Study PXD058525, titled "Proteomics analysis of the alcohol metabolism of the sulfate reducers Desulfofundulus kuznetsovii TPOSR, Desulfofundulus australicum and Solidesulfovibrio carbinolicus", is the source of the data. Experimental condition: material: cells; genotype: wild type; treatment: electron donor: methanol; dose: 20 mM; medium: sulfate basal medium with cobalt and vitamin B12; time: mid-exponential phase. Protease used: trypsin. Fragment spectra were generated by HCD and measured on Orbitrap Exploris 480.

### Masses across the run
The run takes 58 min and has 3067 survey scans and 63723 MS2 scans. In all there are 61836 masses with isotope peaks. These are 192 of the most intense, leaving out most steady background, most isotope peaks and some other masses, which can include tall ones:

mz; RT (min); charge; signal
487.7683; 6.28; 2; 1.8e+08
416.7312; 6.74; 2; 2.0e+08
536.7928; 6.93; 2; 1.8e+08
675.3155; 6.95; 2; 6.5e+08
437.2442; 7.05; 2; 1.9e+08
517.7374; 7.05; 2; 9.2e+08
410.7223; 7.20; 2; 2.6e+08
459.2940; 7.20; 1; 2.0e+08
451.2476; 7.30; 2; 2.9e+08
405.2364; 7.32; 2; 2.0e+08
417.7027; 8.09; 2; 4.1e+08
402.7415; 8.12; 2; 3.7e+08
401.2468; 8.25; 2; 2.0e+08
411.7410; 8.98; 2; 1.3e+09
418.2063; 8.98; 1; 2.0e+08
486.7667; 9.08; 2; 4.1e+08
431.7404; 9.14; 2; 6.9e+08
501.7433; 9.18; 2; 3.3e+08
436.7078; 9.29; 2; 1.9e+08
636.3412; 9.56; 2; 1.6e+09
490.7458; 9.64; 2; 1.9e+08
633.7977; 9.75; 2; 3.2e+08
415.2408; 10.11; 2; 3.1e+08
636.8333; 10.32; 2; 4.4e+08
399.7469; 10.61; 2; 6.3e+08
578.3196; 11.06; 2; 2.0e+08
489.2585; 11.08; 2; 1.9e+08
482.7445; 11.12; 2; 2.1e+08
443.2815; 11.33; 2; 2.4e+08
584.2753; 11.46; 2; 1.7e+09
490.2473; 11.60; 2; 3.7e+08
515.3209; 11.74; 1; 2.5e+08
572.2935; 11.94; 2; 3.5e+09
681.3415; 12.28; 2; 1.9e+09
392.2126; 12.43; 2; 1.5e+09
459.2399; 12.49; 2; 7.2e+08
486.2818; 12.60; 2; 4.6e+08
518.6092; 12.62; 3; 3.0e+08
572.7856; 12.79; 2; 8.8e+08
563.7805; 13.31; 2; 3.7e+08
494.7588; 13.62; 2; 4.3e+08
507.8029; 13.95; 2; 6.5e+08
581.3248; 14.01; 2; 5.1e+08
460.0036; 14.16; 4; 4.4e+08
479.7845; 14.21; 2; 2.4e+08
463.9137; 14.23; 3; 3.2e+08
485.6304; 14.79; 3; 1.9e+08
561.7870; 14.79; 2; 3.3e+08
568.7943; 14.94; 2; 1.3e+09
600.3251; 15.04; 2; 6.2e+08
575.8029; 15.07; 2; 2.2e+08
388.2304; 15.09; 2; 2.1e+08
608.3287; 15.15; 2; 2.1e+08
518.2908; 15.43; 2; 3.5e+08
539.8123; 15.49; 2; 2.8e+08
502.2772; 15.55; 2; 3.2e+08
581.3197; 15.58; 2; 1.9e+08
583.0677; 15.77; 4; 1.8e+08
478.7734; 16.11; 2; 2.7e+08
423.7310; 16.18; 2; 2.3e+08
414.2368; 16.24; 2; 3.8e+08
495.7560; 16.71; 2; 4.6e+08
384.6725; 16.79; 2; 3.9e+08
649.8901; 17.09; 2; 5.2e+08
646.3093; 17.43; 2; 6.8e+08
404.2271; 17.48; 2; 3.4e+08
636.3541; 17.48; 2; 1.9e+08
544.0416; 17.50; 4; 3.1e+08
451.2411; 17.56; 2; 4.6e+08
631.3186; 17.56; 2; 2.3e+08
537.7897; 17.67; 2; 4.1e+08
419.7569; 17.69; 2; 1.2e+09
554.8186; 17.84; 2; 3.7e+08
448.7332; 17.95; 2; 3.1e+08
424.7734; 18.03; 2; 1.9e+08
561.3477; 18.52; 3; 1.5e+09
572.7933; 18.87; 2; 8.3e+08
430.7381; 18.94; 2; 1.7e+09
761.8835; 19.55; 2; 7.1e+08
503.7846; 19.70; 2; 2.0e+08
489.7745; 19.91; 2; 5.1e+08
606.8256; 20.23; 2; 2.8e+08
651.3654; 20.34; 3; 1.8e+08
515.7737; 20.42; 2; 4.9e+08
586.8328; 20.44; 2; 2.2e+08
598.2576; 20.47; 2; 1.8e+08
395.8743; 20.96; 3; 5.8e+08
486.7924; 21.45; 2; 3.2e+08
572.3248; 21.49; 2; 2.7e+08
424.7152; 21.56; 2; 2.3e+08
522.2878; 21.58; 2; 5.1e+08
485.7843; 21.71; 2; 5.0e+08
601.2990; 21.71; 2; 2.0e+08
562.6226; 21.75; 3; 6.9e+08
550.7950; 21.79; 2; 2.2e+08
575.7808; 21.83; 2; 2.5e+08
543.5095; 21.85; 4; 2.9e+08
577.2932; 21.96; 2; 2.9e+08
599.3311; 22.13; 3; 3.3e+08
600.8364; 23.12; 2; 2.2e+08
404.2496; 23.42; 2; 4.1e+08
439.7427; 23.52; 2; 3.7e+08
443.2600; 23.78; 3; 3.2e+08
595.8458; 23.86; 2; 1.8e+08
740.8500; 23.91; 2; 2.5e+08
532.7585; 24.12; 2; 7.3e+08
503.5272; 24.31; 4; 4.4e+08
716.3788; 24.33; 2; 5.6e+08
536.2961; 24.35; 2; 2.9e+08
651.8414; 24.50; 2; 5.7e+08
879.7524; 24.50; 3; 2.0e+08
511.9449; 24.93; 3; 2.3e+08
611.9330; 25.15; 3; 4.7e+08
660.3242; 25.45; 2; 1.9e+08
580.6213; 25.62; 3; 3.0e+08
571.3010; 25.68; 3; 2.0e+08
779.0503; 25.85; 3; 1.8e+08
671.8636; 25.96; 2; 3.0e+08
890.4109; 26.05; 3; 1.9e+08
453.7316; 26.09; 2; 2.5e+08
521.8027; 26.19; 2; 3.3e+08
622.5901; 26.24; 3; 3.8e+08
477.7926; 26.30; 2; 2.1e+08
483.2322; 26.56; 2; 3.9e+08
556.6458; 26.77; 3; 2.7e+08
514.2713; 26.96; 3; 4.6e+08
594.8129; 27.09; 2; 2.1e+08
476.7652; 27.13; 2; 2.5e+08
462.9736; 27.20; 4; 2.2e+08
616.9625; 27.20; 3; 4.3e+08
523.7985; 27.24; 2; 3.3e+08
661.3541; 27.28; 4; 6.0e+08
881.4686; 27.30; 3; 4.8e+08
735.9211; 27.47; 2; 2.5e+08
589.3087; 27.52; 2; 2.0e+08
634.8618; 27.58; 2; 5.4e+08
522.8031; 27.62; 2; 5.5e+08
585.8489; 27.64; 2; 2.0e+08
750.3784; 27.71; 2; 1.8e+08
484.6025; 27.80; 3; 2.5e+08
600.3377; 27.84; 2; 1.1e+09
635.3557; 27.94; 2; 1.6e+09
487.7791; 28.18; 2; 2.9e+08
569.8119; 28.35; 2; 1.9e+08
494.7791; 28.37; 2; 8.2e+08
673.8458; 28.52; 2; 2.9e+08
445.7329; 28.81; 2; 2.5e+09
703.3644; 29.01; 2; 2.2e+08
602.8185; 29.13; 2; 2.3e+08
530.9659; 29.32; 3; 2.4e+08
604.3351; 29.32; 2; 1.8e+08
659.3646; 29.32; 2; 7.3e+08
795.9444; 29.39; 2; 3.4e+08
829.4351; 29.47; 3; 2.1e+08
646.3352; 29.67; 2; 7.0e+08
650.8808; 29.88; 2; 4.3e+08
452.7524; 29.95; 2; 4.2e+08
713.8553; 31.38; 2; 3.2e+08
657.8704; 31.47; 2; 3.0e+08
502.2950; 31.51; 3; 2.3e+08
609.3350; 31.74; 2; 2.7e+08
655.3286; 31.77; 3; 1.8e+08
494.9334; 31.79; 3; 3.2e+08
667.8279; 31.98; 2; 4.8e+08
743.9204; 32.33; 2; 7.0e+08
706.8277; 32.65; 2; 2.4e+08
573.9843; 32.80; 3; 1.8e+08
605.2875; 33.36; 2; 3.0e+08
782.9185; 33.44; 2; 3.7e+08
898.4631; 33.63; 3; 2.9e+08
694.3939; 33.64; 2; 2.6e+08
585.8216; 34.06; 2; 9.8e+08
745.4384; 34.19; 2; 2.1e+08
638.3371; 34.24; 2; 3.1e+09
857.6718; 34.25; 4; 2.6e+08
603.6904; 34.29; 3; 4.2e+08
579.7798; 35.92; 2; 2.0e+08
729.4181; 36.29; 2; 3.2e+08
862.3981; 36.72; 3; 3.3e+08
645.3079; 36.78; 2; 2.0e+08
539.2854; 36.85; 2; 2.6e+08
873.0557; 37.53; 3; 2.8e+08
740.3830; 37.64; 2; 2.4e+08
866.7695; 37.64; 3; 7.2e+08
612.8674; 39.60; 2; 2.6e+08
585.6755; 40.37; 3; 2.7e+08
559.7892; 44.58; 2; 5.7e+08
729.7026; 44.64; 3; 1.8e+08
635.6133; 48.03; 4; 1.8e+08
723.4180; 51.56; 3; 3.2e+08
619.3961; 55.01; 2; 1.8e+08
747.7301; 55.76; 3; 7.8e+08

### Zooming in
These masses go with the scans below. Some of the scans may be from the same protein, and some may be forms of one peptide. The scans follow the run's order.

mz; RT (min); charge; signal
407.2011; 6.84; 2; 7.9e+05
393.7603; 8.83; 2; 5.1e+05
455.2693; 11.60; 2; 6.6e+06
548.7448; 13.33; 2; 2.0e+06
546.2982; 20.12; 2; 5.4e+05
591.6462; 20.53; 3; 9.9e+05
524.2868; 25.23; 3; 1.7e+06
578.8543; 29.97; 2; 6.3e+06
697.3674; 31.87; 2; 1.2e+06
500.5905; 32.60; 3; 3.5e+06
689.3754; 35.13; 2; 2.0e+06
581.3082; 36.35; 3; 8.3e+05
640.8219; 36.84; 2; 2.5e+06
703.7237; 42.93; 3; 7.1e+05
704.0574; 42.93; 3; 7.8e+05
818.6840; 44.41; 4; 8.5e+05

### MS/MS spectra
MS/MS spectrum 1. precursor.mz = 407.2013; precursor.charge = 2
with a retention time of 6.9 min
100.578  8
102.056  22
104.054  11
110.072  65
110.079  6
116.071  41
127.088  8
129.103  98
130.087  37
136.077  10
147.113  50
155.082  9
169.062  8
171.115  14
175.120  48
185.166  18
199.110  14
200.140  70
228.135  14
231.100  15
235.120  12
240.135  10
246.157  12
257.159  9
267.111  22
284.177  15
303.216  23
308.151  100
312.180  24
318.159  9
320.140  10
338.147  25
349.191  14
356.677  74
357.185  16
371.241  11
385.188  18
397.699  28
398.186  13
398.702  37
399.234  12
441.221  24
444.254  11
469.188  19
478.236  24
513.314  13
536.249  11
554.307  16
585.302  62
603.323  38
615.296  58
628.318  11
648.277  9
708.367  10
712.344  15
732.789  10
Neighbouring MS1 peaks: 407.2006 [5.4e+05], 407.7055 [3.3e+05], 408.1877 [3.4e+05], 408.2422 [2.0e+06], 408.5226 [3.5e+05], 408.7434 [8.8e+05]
Best match: TPHEAMK
Chance of being right: 0.99
Protein: Phosphohydrolase (C3Y92_11695, A0A4P6HMA4, Solidesulfovibrio carbinolicus)
Explained peaks:
147.113: y1+
349.191: y3+
478.236: y4+
615.296: y5+
308.151: y5++
712.344: y6+
356.677: y6++
199.110: b2+
536.249: b5+
129.103: y1-H2O+
130.087: y1-NH3+
318.159: b3-H2O+
171.115: a2+
320.140: HEA-H2O internal
338.147: HEA internal
469.188: HEAM internal
102.056: imm. E
104.054: imm. M
110.072: imm. H

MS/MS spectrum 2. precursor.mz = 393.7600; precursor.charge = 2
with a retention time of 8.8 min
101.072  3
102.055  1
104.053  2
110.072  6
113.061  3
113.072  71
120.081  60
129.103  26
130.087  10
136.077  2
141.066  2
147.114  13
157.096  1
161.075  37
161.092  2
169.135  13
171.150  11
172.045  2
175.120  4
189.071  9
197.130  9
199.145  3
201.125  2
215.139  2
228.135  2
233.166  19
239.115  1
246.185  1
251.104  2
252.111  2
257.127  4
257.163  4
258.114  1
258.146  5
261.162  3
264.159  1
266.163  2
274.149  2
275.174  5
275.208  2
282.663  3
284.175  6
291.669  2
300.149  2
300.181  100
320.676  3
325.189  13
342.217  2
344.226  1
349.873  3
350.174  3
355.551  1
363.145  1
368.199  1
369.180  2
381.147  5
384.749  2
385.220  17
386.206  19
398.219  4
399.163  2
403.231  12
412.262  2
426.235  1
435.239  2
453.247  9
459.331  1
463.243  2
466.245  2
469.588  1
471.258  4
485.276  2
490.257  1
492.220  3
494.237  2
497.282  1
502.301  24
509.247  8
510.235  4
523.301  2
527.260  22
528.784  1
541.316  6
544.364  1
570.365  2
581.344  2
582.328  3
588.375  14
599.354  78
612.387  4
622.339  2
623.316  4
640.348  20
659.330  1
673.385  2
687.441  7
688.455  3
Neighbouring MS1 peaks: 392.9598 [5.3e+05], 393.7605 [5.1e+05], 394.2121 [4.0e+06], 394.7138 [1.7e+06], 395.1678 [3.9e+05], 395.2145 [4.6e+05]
Best match: VVEALKK
Chance of being right: 0.70
Protein: Phosphohydrolase (C3Y92_11695, A0A4P6HMA4, Solidesulfovibrio carbinolicus), if the peptide is right
Explained peaks:
147.114: y1+
275.208: y2+
459.331: y4+
588.375: y5+
687.441: y6+
344.226: y6++
199.145: b2+
129.103: y1-H2O+
130.087: y1-NH3+
570.365: y5-H2O+
171.150: a2+
102.055: imm. E

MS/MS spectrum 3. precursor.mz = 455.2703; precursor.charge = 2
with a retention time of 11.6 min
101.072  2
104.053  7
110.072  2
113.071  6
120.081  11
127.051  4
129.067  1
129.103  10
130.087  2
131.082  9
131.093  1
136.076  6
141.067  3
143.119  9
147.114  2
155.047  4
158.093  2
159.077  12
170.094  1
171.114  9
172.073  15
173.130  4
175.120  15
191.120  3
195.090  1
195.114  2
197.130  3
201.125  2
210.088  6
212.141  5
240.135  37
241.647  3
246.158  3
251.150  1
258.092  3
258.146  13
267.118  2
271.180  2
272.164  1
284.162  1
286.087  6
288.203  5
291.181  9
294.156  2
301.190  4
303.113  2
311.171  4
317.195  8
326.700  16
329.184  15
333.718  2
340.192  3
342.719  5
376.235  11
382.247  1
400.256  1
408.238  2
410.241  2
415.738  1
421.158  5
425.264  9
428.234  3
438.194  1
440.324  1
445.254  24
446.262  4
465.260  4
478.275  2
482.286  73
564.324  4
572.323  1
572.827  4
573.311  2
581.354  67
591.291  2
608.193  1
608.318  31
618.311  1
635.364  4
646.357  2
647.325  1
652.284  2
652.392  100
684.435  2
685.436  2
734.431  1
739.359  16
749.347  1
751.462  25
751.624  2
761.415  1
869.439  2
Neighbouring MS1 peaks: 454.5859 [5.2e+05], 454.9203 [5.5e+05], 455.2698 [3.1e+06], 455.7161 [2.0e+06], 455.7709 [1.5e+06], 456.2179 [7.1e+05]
Best match: GTVAVGHIR
Chance of being right: 0.99
Protein: Amidophosphoribosyltransferase (purF, A0A4P6HLS4, Solidesulfovibrio carbinolicus)
Explained peaks:
175.120: y1+
288.203: y2+
425.264: y3+
482.286: y4+
241.647: y4++
581.354: y5+
291.181: y5++
652.392: y6+
326.700: y6++
751.462: y7+
376.235: y7++
159.077: b2+
258.146: b3+
329.184: b4+
158.093: y1-NH3+
271.180: y2-NH3+
408.238: y3-NH3+
465.260: y4-NH3+
564.324: y5-NH3+
635.364: y6-NH3+
734.431: y7-NH3+
141.067: b2-H2O+
240.135: b3-H2O+
311.171: b4-H2O+
410.241: b5-H2O+
131.082: a2+
301.190: a4+
446.262: prec-H2O++
143.119: VA-CO internal
171.114: VA internal
173.130: TV-CO internal
195.090: GH internal
201.125: TV internal
251.150: HI internal
272.164: TVA internal
294.156: VGH internal
110.072: imm. H
Likely co-fragmented peptide: GNMYQAAR (2+, m/z 455.72): b2+ 172.073, y2+ 246.158, b3+ 303.113, y3+ 317.195, y4+ 445.254, y5+ 608.318, y6+ 739.359

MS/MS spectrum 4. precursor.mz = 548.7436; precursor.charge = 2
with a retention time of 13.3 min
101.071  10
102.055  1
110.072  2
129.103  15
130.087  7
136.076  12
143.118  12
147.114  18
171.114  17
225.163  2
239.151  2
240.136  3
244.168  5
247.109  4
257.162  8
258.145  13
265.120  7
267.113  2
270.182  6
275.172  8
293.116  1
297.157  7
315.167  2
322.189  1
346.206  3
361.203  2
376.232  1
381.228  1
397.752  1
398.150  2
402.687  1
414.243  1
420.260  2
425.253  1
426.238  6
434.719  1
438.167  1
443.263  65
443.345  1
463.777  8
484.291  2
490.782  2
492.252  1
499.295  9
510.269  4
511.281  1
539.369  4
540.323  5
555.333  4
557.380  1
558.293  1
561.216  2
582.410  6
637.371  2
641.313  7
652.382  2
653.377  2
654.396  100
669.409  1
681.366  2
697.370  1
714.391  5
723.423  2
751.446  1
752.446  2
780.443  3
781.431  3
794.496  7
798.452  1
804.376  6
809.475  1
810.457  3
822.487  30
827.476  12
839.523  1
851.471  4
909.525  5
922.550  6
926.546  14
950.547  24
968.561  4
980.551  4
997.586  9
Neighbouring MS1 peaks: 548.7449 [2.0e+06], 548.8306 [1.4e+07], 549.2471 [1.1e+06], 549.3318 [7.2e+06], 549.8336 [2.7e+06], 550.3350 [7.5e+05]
Best match: EYYMEHPK
Chance of being right: 0.90
Protein: Phosphohydrolase (C3Y92_11695, A0A4P6HMA4, Solidesulfovibrio carbinolicus)
Explained peaks:
147.114: y1+
244.168: y2+
381.228: y3+
510.269: y4+
641.313: y5+
804.376: y6+
293.116: b2+
129.103: y1-H2O+
130.087: y1-NH3+
438.167: b3-H2O+
102.055: a1+
265.120: a2+
110.072: imm. H
136.076: imm. Y
Likely co-fragmented peptide: VAVLRDPAQK (2+, m/z 548.83): b2+ 171.114, b3+ 270.182, y2+ 275.172, y4+ 443.263, b5+ 539.369, y5+ 558.293, b6+ 654.396, y6+ 714.391, b8+ 822.487, y7+ 827.476, y8+ 926.546, b9+ 950.547, y9+ 997.586

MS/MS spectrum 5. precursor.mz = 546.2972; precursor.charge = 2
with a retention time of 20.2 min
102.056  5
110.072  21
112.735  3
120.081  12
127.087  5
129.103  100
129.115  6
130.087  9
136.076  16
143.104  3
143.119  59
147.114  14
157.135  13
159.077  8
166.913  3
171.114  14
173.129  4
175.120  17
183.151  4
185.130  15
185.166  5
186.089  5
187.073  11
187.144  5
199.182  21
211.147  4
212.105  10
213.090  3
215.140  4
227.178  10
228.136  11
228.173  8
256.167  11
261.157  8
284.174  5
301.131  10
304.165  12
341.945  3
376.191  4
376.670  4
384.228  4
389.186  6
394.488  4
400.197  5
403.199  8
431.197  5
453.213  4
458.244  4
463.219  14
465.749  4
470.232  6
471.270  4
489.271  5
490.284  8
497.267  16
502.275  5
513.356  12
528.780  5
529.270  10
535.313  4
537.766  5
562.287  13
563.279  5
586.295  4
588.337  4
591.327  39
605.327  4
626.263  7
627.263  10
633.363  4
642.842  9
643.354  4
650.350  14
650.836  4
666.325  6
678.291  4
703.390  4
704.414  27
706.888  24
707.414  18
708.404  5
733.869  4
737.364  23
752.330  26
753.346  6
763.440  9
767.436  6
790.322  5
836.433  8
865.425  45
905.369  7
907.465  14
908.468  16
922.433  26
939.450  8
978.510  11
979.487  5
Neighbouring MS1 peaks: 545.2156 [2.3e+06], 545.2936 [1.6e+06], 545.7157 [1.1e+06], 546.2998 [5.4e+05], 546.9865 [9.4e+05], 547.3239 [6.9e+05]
Best match: IAAVANVYDR
Chance of being right: 0.90
Protein: Phosphohydrolase (C3Y92_11695, A0A4P6HMA4, Solidesulfovibrio carbinolicus)
Explained peaks:
175.120: y1+
453.213: y3+
666.325: y5+
737.364: y6+
836.433: y7+
907.465: y8+
978.510: y9+
185.130: b2+
256.167: b3+
157.135: a2+
228.173: a3+
129.115: imm. R
136.076: imm. Y

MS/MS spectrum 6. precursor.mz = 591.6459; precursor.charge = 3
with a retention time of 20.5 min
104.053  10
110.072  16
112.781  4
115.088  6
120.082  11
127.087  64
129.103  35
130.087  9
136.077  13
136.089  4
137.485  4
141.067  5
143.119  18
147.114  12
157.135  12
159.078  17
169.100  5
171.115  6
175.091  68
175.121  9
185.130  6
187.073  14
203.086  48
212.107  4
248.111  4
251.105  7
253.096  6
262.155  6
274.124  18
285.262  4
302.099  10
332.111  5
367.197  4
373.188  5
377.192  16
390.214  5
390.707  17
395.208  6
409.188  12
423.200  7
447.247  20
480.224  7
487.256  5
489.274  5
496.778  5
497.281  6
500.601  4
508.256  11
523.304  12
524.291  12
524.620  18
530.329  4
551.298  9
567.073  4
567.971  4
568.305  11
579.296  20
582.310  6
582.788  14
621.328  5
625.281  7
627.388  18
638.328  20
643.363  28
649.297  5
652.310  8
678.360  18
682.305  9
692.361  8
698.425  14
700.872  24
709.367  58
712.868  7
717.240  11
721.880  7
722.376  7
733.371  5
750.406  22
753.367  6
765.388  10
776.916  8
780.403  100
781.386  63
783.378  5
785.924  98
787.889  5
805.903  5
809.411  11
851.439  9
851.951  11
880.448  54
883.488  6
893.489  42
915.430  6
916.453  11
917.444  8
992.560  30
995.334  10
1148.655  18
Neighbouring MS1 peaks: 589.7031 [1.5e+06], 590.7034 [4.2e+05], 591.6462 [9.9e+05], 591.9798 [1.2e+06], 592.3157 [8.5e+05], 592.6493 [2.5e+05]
Best match: AMAVDHGVVIAADRYGK
Chance of being right: 0.99
Protein: CDP-diacylglycerol--glycerol-3-phosphate 3-phosphatidyltransferase (pgsA, A0A4P6HK65, Solidesulfovibrio carbinolicus)
Explained peaks:
147.114: y1+
367.197: y3+
523.304: y4+
262.155: y4++
638.328: y5+
709.367: y6+
780.403: y7+
390.707: y7++
893.489: y8+
447.247: y8++
992.560: y9+
496.778: y9++
1148.655: y11+
643.363: y12++
700.872: y13++
750.406: y14++
785.924: y15++
851.439: y16++
567.971: y16+++
203.086: b2+
274.124: b3+
373.188: b4+
625.281: b6+
682.305: b7+
880.448: b9+
568.305: b12++
129.103: y1-H2O+
130.087: y1-NH3+
692.361: y13-NH3++
776.916: y15-H2O++
175.091: a2+
143.119: AV-CO internal
157.135: IA-CO internal
159.078: AD-CO internal
171.115: AV internal
185.130: IA internal
187.073: AD internal
253.096: DH internal
409.188: VDHG internal
423.200: AVDH internal
104.053: imm. M
110.072: imm. H
136.077: imm. Y
497.281: y9++ 13C

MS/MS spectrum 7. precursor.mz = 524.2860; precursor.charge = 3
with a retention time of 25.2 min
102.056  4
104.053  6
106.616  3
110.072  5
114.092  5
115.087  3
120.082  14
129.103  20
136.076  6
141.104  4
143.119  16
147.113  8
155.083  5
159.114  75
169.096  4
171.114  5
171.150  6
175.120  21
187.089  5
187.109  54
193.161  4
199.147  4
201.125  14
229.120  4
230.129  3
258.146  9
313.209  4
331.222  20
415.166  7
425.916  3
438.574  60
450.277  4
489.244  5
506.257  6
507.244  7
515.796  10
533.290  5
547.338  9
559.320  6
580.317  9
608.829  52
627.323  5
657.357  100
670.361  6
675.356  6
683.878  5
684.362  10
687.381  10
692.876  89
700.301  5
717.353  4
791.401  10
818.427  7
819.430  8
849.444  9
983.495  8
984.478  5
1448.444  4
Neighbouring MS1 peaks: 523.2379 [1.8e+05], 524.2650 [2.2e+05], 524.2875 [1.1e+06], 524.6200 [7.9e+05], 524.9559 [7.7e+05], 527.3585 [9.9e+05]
Best match: SVAPGEMLVIQDRR
Chance of being right: 0.99
Protein: Amidophosphoribosyltransferase (purF, A0A4P6HLS4, Solidesulfovibrio carbinolicus)
Explained peaks:
175.120: y1+
331.222: y2+
450.277: y7++
515.796: y8++
580.317: y9++
608.829: y10++
657.357: y11++
438.574: y11+++
692.876: y12++
187.109: b2+
258.146: b3+
313.209: y2-H2O+
670.361: y5-NH3+
683.878: y12-H2O++
684.362: y12-NH3++
169.096: b2-H2O+
159.114: a2+
143.119: VA-CO internal
155.083: PG internal
171.114: VA internal
415.166: PGEM internal
627.323: PGEMLV internal
102.056: imm. E
104.053: imm. M

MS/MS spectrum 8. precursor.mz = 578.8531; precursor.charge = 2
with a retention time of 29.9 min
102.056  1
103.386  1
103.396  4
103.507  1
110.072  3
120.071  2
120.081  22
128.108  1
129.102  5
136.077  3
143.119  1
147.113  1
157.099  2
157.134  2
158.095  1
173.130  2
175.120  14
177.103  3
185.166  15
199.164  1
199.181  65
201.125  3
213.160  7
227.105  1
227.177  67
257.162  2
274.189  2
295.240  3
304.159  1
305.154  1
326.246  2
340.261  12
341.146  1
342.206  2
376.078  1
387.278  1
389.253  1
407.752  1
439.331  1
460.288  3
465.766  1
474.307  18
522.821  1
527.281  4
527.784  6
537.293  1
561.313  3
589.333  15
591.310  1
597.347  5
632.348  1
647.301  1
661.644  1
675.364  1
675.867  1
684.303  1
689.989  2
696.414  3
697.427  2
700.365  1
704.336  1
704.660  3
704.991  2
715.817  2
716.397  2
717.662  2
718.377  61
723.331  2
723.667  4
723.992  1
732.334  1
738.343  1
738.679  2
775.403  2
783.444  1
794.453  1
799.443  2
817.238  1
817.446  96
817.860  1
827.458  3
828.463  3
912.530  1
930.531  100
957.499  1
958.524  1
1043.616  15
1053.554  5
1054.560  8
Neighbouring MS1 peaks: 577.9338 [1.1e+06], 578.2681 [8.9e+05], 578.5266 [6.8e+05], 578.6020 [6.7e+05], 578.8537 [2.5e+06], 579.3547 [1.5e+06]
Best match: ILIVEDSIVR
Chance of being right: 0.99
Protein: Amidophosphoribosyltransferase (purF, A0A4P6HLS4, Solidesulfovibrio carbinolicus)
Explained peaks:
175.120: y1+
274.189: y2+
387.278: y3+
474.307: y4+
589.333: y5+
718.377: y6+
817.446: y7+
930.531: y8+
465.766: y8++
1043.616: y9+
227.177: b2+
340.261: b3+
439.331: b4+
158.095: y1-NH3+
257.162: y2-NH3+
700.365: y6-H2O+
199.181: a2+
173.130: SI-CO internal
185.166: IV-CO internal
201.125: SI internal
213.160: IV internal
326.246: LIV internal
342.206: IVE internal
102.056: imm. E

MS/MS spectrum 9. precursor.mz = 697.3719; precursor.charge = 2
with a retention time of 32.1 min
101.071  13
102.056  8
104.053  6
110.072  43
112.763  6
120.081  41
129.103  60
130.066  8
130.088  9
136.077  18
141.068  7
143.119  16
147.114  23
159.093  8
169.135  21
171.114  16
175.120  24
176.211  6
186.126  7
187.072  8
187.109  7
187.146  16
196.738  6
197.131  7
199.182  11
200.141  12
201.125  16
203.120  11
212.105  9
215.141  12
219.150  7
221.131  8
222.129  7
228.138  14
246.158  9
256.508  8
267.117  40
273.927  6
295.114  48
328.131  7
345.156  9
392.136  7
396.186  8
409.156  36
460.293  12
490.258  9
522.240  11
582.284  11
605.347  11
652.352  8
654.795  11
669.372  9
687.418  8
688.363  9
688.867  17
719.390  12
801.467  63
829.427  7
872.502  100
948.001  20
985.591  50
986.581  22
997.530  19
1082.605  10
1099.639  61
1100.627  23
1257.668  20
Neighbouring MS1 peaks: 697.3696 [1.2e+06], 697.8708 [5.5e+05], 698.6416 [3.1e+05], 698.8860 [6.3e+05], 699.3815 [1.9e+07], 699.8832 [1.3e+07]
Best match: M[+15.9949]FNLANNLTLAR
Chance of being right: 0.99
Protein: CDP-diacylglycerol--glycerol-3-phosphate 3-phosphatidyltransferase (pgsA, A0A4P6HK65, Solidesulfovibrio carbinolicus)
Explained peaks:
175.120: y1+
246.158: y2+
460.293: y4+
687.418: y6+
801.467: y7+
872.502: y8+
985.591: y9+
1099.639: y10+
295.114: b2+
409.156: b3+
522.240: b4+
1082.605: y10-NH3+
345.156: b3-CH4SO+
392.136: b3-NH3+
267.117: a2+
688.363: prec-H2O++
688.867: prec-NH3++
187.146: LT-CO internal
197.131: LT-H2O internal
200.141: NL-CO internal
215.141: LT internal
228.138: NL internal
104.053: imm. M
120.081: imm. F

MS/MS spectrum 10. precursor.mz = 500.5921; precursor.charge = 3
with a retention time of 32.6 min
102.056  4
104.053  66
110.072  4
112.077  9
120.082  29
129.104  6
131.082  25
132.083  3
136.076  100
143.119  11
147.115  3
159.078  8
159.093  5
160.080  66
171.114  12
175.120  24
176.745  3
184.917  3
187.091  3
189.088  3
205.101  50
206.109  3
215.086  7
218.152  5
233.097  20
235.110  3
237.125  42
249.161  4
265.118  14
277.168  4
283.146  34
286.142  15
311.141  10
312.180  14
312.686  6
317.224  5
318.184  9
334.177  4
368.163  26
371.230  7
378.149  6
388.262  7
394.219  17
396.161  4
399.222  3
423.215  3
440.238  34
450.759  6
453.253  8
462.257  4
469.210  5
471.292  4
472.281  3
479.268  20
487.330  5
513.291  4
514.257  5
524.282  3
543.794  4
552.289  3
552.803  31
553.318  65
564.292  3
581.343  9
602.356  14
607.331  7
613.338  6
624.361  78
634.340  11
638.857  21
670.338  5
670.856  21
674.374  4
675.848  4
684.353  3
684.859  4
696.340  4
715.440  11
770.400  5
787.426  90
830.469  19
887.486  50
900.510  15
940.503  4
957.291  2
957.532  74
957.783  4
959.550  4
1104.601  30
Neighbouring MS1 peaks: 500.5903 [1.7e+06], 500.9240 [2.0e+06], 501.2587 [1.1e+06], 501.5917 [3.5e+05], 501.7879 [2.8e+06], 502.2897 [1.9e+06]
Best match: MTYFGLYALQHR
Chance of being right: 0.99
Protein: Amidophosphoribosyltransferase (purF, A0A4P6HLS4, Solidesulfovibrio carbinolicus)
Explained peaks:
175.120: y1+
312.180: y2+
440.238: y3+
553.318: y4+
277.168: y4++
624.361: y5+
312.686: y5++
787.426: y6+
394.219: y6++
900.510: y7+
450.759: y7++
957.532: y8+
479.268: y8++
1104.601: y9+
552.803: y9++
634.340: y10++
684.859: y11++
233.097: b2+
396.161: b3+
423.215: y3-NH3+
607.331: y5-NH3+
770.400: y6-NH3+
940.503: y8-NH3+
675.848: y11-H2O++
215.086: b2-H2O+
378.149: b3-H2O+
205.101: a2+
368.163: a3+
143.119: GL-CO internal
171.114: GL internal
235.110: YA internal
237.125: TY-CO internal
265.118: TY internal
283.146: YF-CO internal
311.141: YF internal
318.184: FGL internal
334.177: GLY internal
469.210: TYFG internal
104.053: imm. M
110.072: imm. H
120.082: imm. F
136.076: imm. Y

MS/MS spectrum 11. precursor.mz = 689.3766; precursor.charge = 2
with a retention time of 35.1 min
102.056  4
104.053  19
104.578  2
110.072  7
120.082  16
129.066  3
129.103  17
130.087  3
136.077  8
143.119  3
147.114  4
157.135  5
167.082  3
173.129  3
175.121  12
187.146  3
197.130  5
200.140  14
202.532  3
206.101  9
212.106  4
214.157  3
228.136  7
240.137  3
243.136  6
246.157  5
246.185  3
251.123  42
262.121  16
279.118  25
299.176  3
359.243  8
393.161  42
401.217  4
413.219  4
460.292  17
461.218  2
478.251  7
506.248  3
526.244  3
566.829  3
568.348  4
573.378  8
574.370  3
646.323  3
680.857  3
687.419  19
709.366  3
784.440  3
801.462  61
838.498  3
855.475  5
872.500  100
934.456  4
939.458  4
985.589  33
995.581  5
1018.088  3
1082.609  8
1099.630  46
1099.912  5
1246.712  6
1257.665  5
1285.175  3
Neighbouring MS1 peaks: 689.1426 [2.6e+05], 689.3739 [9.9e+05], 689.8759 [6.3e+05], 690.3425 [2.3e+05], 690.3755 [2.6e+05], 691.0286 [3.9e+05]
Compared with scan 9, this peptide measures about 15.99 Da lighter. Recurring here: scan 9's y1+, y2+, y4+, y6+, y7+, y8+, y9+ and y10+. Moved by the same mass: that scan's b2+ to 279.118, b3+ to 393.161, b4+ to 506.248.
Best match: MFNLANNLTLAR
Chance of being right: 0.99
Protein: CDP-diacylglycerol--glycerol-3-phosphate 3-phosphatidyltransferase (pgsA, A0A4P6HK65, Solidesulfovibrio carbinolicus)
Explained peaks:
175.121: y1+
246.157: y2+
359.243: y3+
460.292: y4+
573.378: y5+
687.419: y6+
801.462: y7+
872.500: y8+
985.589: y9+
1099.630: y10+
1246.712: y11+
279.118: b2+
393.161: b3+
506.248: b4+
784.440: y7-NH3+
855.475: y8-NH3+
1082.609: y10-NH3+
251.123: a2+
478.251: a4+
680.857: prec-NH3++
200.140: NL-CO internal
228.136: NL internal
262.121: FN internal
299.176: NLA internal
413.219: NLAN internal
104.053: imm. M
120.082: imm. F

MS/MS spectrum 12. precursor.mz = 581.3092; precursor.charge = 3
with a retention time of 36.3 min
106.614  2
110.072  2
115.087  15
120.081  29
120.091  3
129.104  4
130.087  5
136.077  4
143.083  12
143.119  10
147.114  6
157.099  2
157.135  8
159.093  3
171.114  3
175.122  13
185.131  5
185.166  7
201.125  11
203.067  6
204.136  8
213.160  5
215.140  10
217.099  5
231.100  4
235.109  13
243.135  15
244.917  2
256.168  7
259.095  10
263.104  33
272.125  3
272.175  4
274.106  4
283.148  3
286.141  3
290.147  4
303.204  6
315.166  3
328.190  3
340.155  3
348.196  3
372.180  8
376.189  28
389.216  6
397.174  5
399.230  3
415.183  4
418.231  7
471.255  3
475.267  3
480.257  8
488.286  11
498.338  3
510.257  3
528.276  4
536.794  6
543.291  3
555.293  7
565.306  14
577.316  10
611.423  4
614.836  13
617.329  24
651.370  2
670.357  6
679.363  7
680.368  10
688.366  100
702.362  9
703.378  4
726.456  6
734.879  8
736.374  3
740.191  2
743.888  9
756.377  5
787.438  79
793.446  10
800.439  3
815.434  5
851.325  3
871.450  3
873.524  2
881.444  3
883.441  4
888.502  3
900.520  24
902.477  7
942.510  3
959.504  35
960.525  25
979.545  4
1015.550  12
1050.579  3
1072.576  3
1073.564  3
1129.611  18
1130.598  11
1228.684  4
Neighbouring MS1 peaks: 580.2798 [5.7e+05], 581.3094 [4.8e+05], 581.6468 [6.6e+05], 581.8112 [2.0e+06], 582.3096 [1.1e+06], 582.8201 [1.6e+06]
Best match: AAIEEVGIGSLFHDVGK
Chance of being right: 0.99
Protein: Phosphohydrolase (C3Y92_11695, A0A4P6HMA4, Solidesulfovibrio carbinolicus)
Explained peaks:
147.114: y1+
204.136: y2+
303.204: y3+
418.231: y4+
555.293: y5+
702.362: y6+
815.434: y7+
902.477: y8+
959.504: y9+
480.257: y9++
1072.576: y10+
536.794: y10++
1129.611: y11+
565.306: y11++
1228.684: y12+
614.836: y12++
679.363: y13++
743.888: y14++
800.439: y15++
143.083: b2+
256.168: b3+
129.104: y1-H2O+
130.087: y1-NH3+
471.255: y9-H2O++
528.276: y10-NH3++
670.357: y13-H2O++
734.879: y14-H2O++
115.087: a2+
272.125: DVG internal
286.141: EVG internal
315.166: GIGS internal
348.196: SLF internal
372.180: IEE internal
399.230: EVGI internal
415.183: EEVG internal
110.072: imm. H
120.081: imm. F
Likely co-fragmented peptide: FDIVAEVVDR (2+, m/z 581.81): y1+ 175.122, b2+ 263.104, y2+ 290.147, b3+ 376.189, y3+ 389.216, y4+ 488.286, y5+ 617.329, y6+ 688.366, y7+ 787.438, y8+ 900.520, y9+ 1015.550

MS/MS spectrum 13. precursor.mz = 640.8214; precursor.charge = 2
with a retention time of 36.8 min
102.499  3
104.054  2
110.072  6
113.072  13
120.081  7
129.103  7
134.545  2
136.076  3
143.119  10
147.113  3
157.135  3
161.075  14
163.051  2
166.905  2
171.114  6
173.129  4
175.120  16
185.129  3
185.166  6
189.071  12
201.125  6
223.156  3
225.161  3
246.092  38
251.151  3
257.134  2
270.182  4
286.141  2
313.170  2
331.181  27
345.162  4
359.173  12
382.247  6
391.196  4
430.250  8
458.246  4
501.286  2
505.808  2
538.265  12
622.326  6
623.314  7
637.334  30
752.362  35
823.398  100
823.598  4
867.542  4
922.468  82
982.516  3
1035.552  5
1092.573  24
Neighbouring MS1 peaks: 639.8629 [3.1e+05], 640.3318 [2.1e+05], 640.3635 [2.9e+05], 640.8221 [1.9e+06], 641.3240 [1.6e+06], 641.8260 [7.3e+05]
Best match: GMGLVADVFSER
Chance of being right: 0.99
Protein: Amidophosphoribosyltransferase (purF, A0A4P6HLS4, Solidesulfovibrio carbinolicus)
Explained peaks:
175.120: y1+
391.196: y3+
538.265: y4+
637.334: y5+
752.362: y6+
823.398: y7+
922.468: y8+
1035.552: y9+
1092.573: y10+
189.071: b2+
246.092: b3+
359.173: b4+
458.246: b5+
161.075: a2+
331.181: a4+
430.250: a5+
143.119: GL-CO internal
171.114: GL internal
270.182: GLV internal
286.141: VAD internal
104.054: imm. M
120.081: imm. F

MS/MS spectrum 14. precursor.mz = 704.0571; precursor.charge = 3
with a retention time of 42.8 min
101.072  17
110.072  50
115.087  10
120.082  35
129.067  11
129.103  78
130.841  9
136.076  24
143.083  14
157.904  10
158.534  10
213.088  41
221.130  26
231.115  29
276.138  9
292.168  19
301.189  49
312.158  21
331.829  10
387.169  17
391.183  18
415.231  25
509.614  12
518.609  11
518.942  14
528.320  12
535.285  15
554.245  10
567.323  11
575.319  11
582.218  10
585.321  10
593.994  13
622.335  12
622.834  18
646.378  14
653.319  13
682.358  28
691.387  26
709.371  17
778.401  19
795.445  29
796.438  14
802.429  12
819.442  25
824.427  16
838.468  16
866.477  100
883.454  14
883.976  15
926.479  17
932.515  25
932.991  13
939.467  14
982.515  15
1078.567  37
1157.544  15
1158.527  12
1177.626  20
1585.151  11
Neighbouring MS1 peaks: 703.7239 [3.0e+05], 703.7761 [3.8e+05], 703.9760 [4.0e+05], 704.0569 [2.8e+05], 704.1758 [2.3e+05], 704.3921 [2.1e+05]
Best match: ALRPEDLAPDVLQYLNPGK isolated at M+1
Chance of being right: 0.99
Protein: Phosphohydrolase (C3Y92_11695, A0A4P6HMA4, Solidesulfovibrio carbinolicus)
Explained peaks:
301.189: y3+
415.231: y4+
528.320: y5+
691.387: y6+
819.442: y7+
932.515: y8+
622.335: y11++
567.323: b5+
682.358: b6+
795.445: b7+
866.477: b8+
1078.567: b10+
1177.626: b11+
129.103: y1-H2O+
802.429: y7-NH3+
778.401: b7-NH3+
312.158: PDV internal
101.072: imm. Q
136.076: imm. Y
622.834: y11++ 13C

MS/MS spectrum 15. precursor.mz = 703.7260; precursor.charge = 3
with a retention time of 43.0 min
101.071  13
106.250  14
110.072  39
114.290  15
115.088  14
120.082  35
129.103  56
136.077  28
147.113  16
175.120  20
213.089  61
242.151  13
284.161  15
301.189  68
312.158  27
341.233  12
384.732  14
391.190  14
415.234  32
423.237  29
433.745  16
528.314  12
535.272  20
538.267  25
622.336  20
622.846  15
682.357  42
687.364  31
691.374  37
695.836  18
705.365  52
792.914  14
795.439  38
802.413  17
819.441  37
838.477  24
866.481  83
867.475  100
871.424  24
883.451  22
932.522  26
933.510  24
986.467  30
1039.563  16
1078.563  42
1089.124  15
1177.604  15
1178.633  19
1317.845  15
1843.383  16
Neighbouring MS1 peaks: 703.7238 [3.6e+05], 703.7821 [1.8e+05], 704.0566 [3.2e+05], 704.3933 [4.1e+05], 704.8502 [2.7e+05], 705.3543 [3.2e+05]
Best match: ALRPEDLAPDVLQYLNPGK
Chance of being right: 0.90
Protein: Phosphohydrolase (C3Y92_11695, A0A4P6HMA4, Solidesulfovibrio carbinolicus)
Explained peaks:
147.113: y1+
301.189: y3+
415.234: y4+
528.314: y5+
691.374: y6+
819.441: y7+
932.522: y8+
622.336: y11++
341.233: b3+
284.161: b5++
682.357: b6+
795.439: b7+
866.481: b8+
433.745: b8++
1078.563: b10+
1177.604: b11+
129.103: y1-H2O+
802.413: y7-NH3+
838.477: a8+
312.158: PDV internal
101.071: imm. Q
136.077: imm. Y

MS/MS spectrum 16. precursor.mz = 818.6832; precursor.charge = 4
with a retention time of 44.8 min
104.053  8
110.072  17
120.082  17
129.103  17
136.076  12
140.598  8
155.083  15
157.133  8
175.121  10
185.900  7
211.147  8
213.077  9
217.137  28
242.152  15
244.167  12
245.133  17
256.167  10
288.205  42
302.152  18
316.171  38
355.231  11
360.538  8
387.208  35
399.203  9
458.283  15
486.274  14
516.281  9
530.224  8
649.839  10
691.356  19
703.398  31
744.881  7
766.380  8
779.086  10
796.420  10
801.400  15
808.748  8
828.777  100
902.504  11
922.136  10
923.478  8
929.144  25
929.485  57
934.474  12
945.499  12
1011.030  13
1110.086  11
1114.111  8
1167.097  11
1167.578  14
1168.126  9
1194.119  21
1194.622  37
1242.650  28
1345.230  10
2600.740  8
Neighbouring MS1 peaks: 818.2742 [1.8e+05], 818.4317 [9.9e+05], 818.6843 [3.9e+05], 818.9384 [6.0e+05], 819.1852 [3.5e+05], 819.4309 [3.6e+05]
Best match: MLAAVPGFPPAAQMLVLQHHELLDGTGFPGR isolated at M+1
Chance of being right: 0.85
Protein: Phosphohydrolase (C3Y92_11695, A0A4P6HMA4, Solidesulfovibrio carbinolicus)
Explained peaks:
175.121: y1+
691.356: y7+
649.839: y12++
1110.086: y20++
1194.119: y22++
796.420: y22+++
1242.650: y23++
828.777: y23+++
929.144: y26+++
245.133: b2+
316.171: b3+
387.208: b4+
486.274: b5+
1168.126: b22-NH3++
217.137: a2+
458.283: a5+
155.083: PG internal
242.152: LQ internal
256.167: LAA internal
302.152: PGF internal
399.203: PGFP internal
104.053: imm. M
110.072: imm. H
120.082: imm. F
929.485: y26+++ 13C
1194.622: y22++ 13C

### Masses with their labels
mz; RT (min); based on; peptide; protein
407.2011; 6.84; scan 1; TPHEAMK; Phosphohydrolase (A0A4P6HMA4)
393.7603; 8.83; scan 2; VVEALKK (uncertain); Phosphohydrolase (A0A4P6HMA4), if the peptide is right
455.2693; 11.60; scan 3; GTVAVGHIR; purF
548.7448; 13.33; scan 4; EYYMEHPK; Phosphohydrolase (A0A4P6HMA4)
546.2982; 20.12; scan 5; IAAVANVYDR; Phosphohydrolase (A0A4P6HMA4)
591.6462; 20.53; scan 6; AMAVDHGVVIAADRYGK; pgsA
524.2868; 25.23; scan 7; SVAPGEMLVIQDRR; purF
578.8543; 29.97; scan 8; ILIVEDSIVR; purF
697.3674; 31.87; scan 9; M[+15.9949]FNLANNLTLAR; pgsA
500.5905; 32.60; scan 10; MTYFGLYALQHR; purF
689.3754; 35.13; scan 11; MFNLANNLTLAR; pgsA
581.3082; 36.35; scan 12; AAIEEVGIGSLFHDVGK; Phosphohydrolase (A0A4P6HMA4)
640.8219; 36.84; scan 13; GMGLVADVFSER; purF
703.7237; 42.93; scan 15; ALRPEDLAPDVLQYLNPGK; Phosphohydrolase (A0A4P6HMA4)
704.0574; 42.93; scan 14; ALRPEDLAPDVLQYLNPGK isolated at M+1; Phosphohydrolase (A0A4P6HMA4)
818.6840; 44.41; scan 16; MLAAVPGFPPAAQMLVLQHHELLDGTGFPGR isolated at M+1; Phosphohydrolase (A0A4P6HMA4)

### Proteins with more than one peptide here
- Scans 1, 4, 5, 12, 14, 15 and 16: 6 peptides of Phosphohydrolase (C3Y92_11695, A0A4P6HMA4, Solidesulfovibrio carbinolicus). These scans cover residues 198-214, 236-243, 248-278, 290-299, 311-317 and 398-416 of its 428 residues. Scan 2 may belong here too.
- Scans 3, 7, 8, 10 and 13: 5 peptides of Amidophosphoribosyltransferase (purF, A0A4P6HLS4, Solidesulfovibrio carbinolicus). These scans cover residues 20-31, 51-62, 70-78, 214-227 and 347-356 of its 471 residues.
- Scans 6, 9 and 11: 2 peptides of CDP-diacylglycerol--glycerol-3-phosphate 3-phosphatidyltransferase (pgsA, A0A4P6HK65, Solidesulfovibrio carbinolicus). These scans cover residues 1-12 and 107-123 of its 185 residues.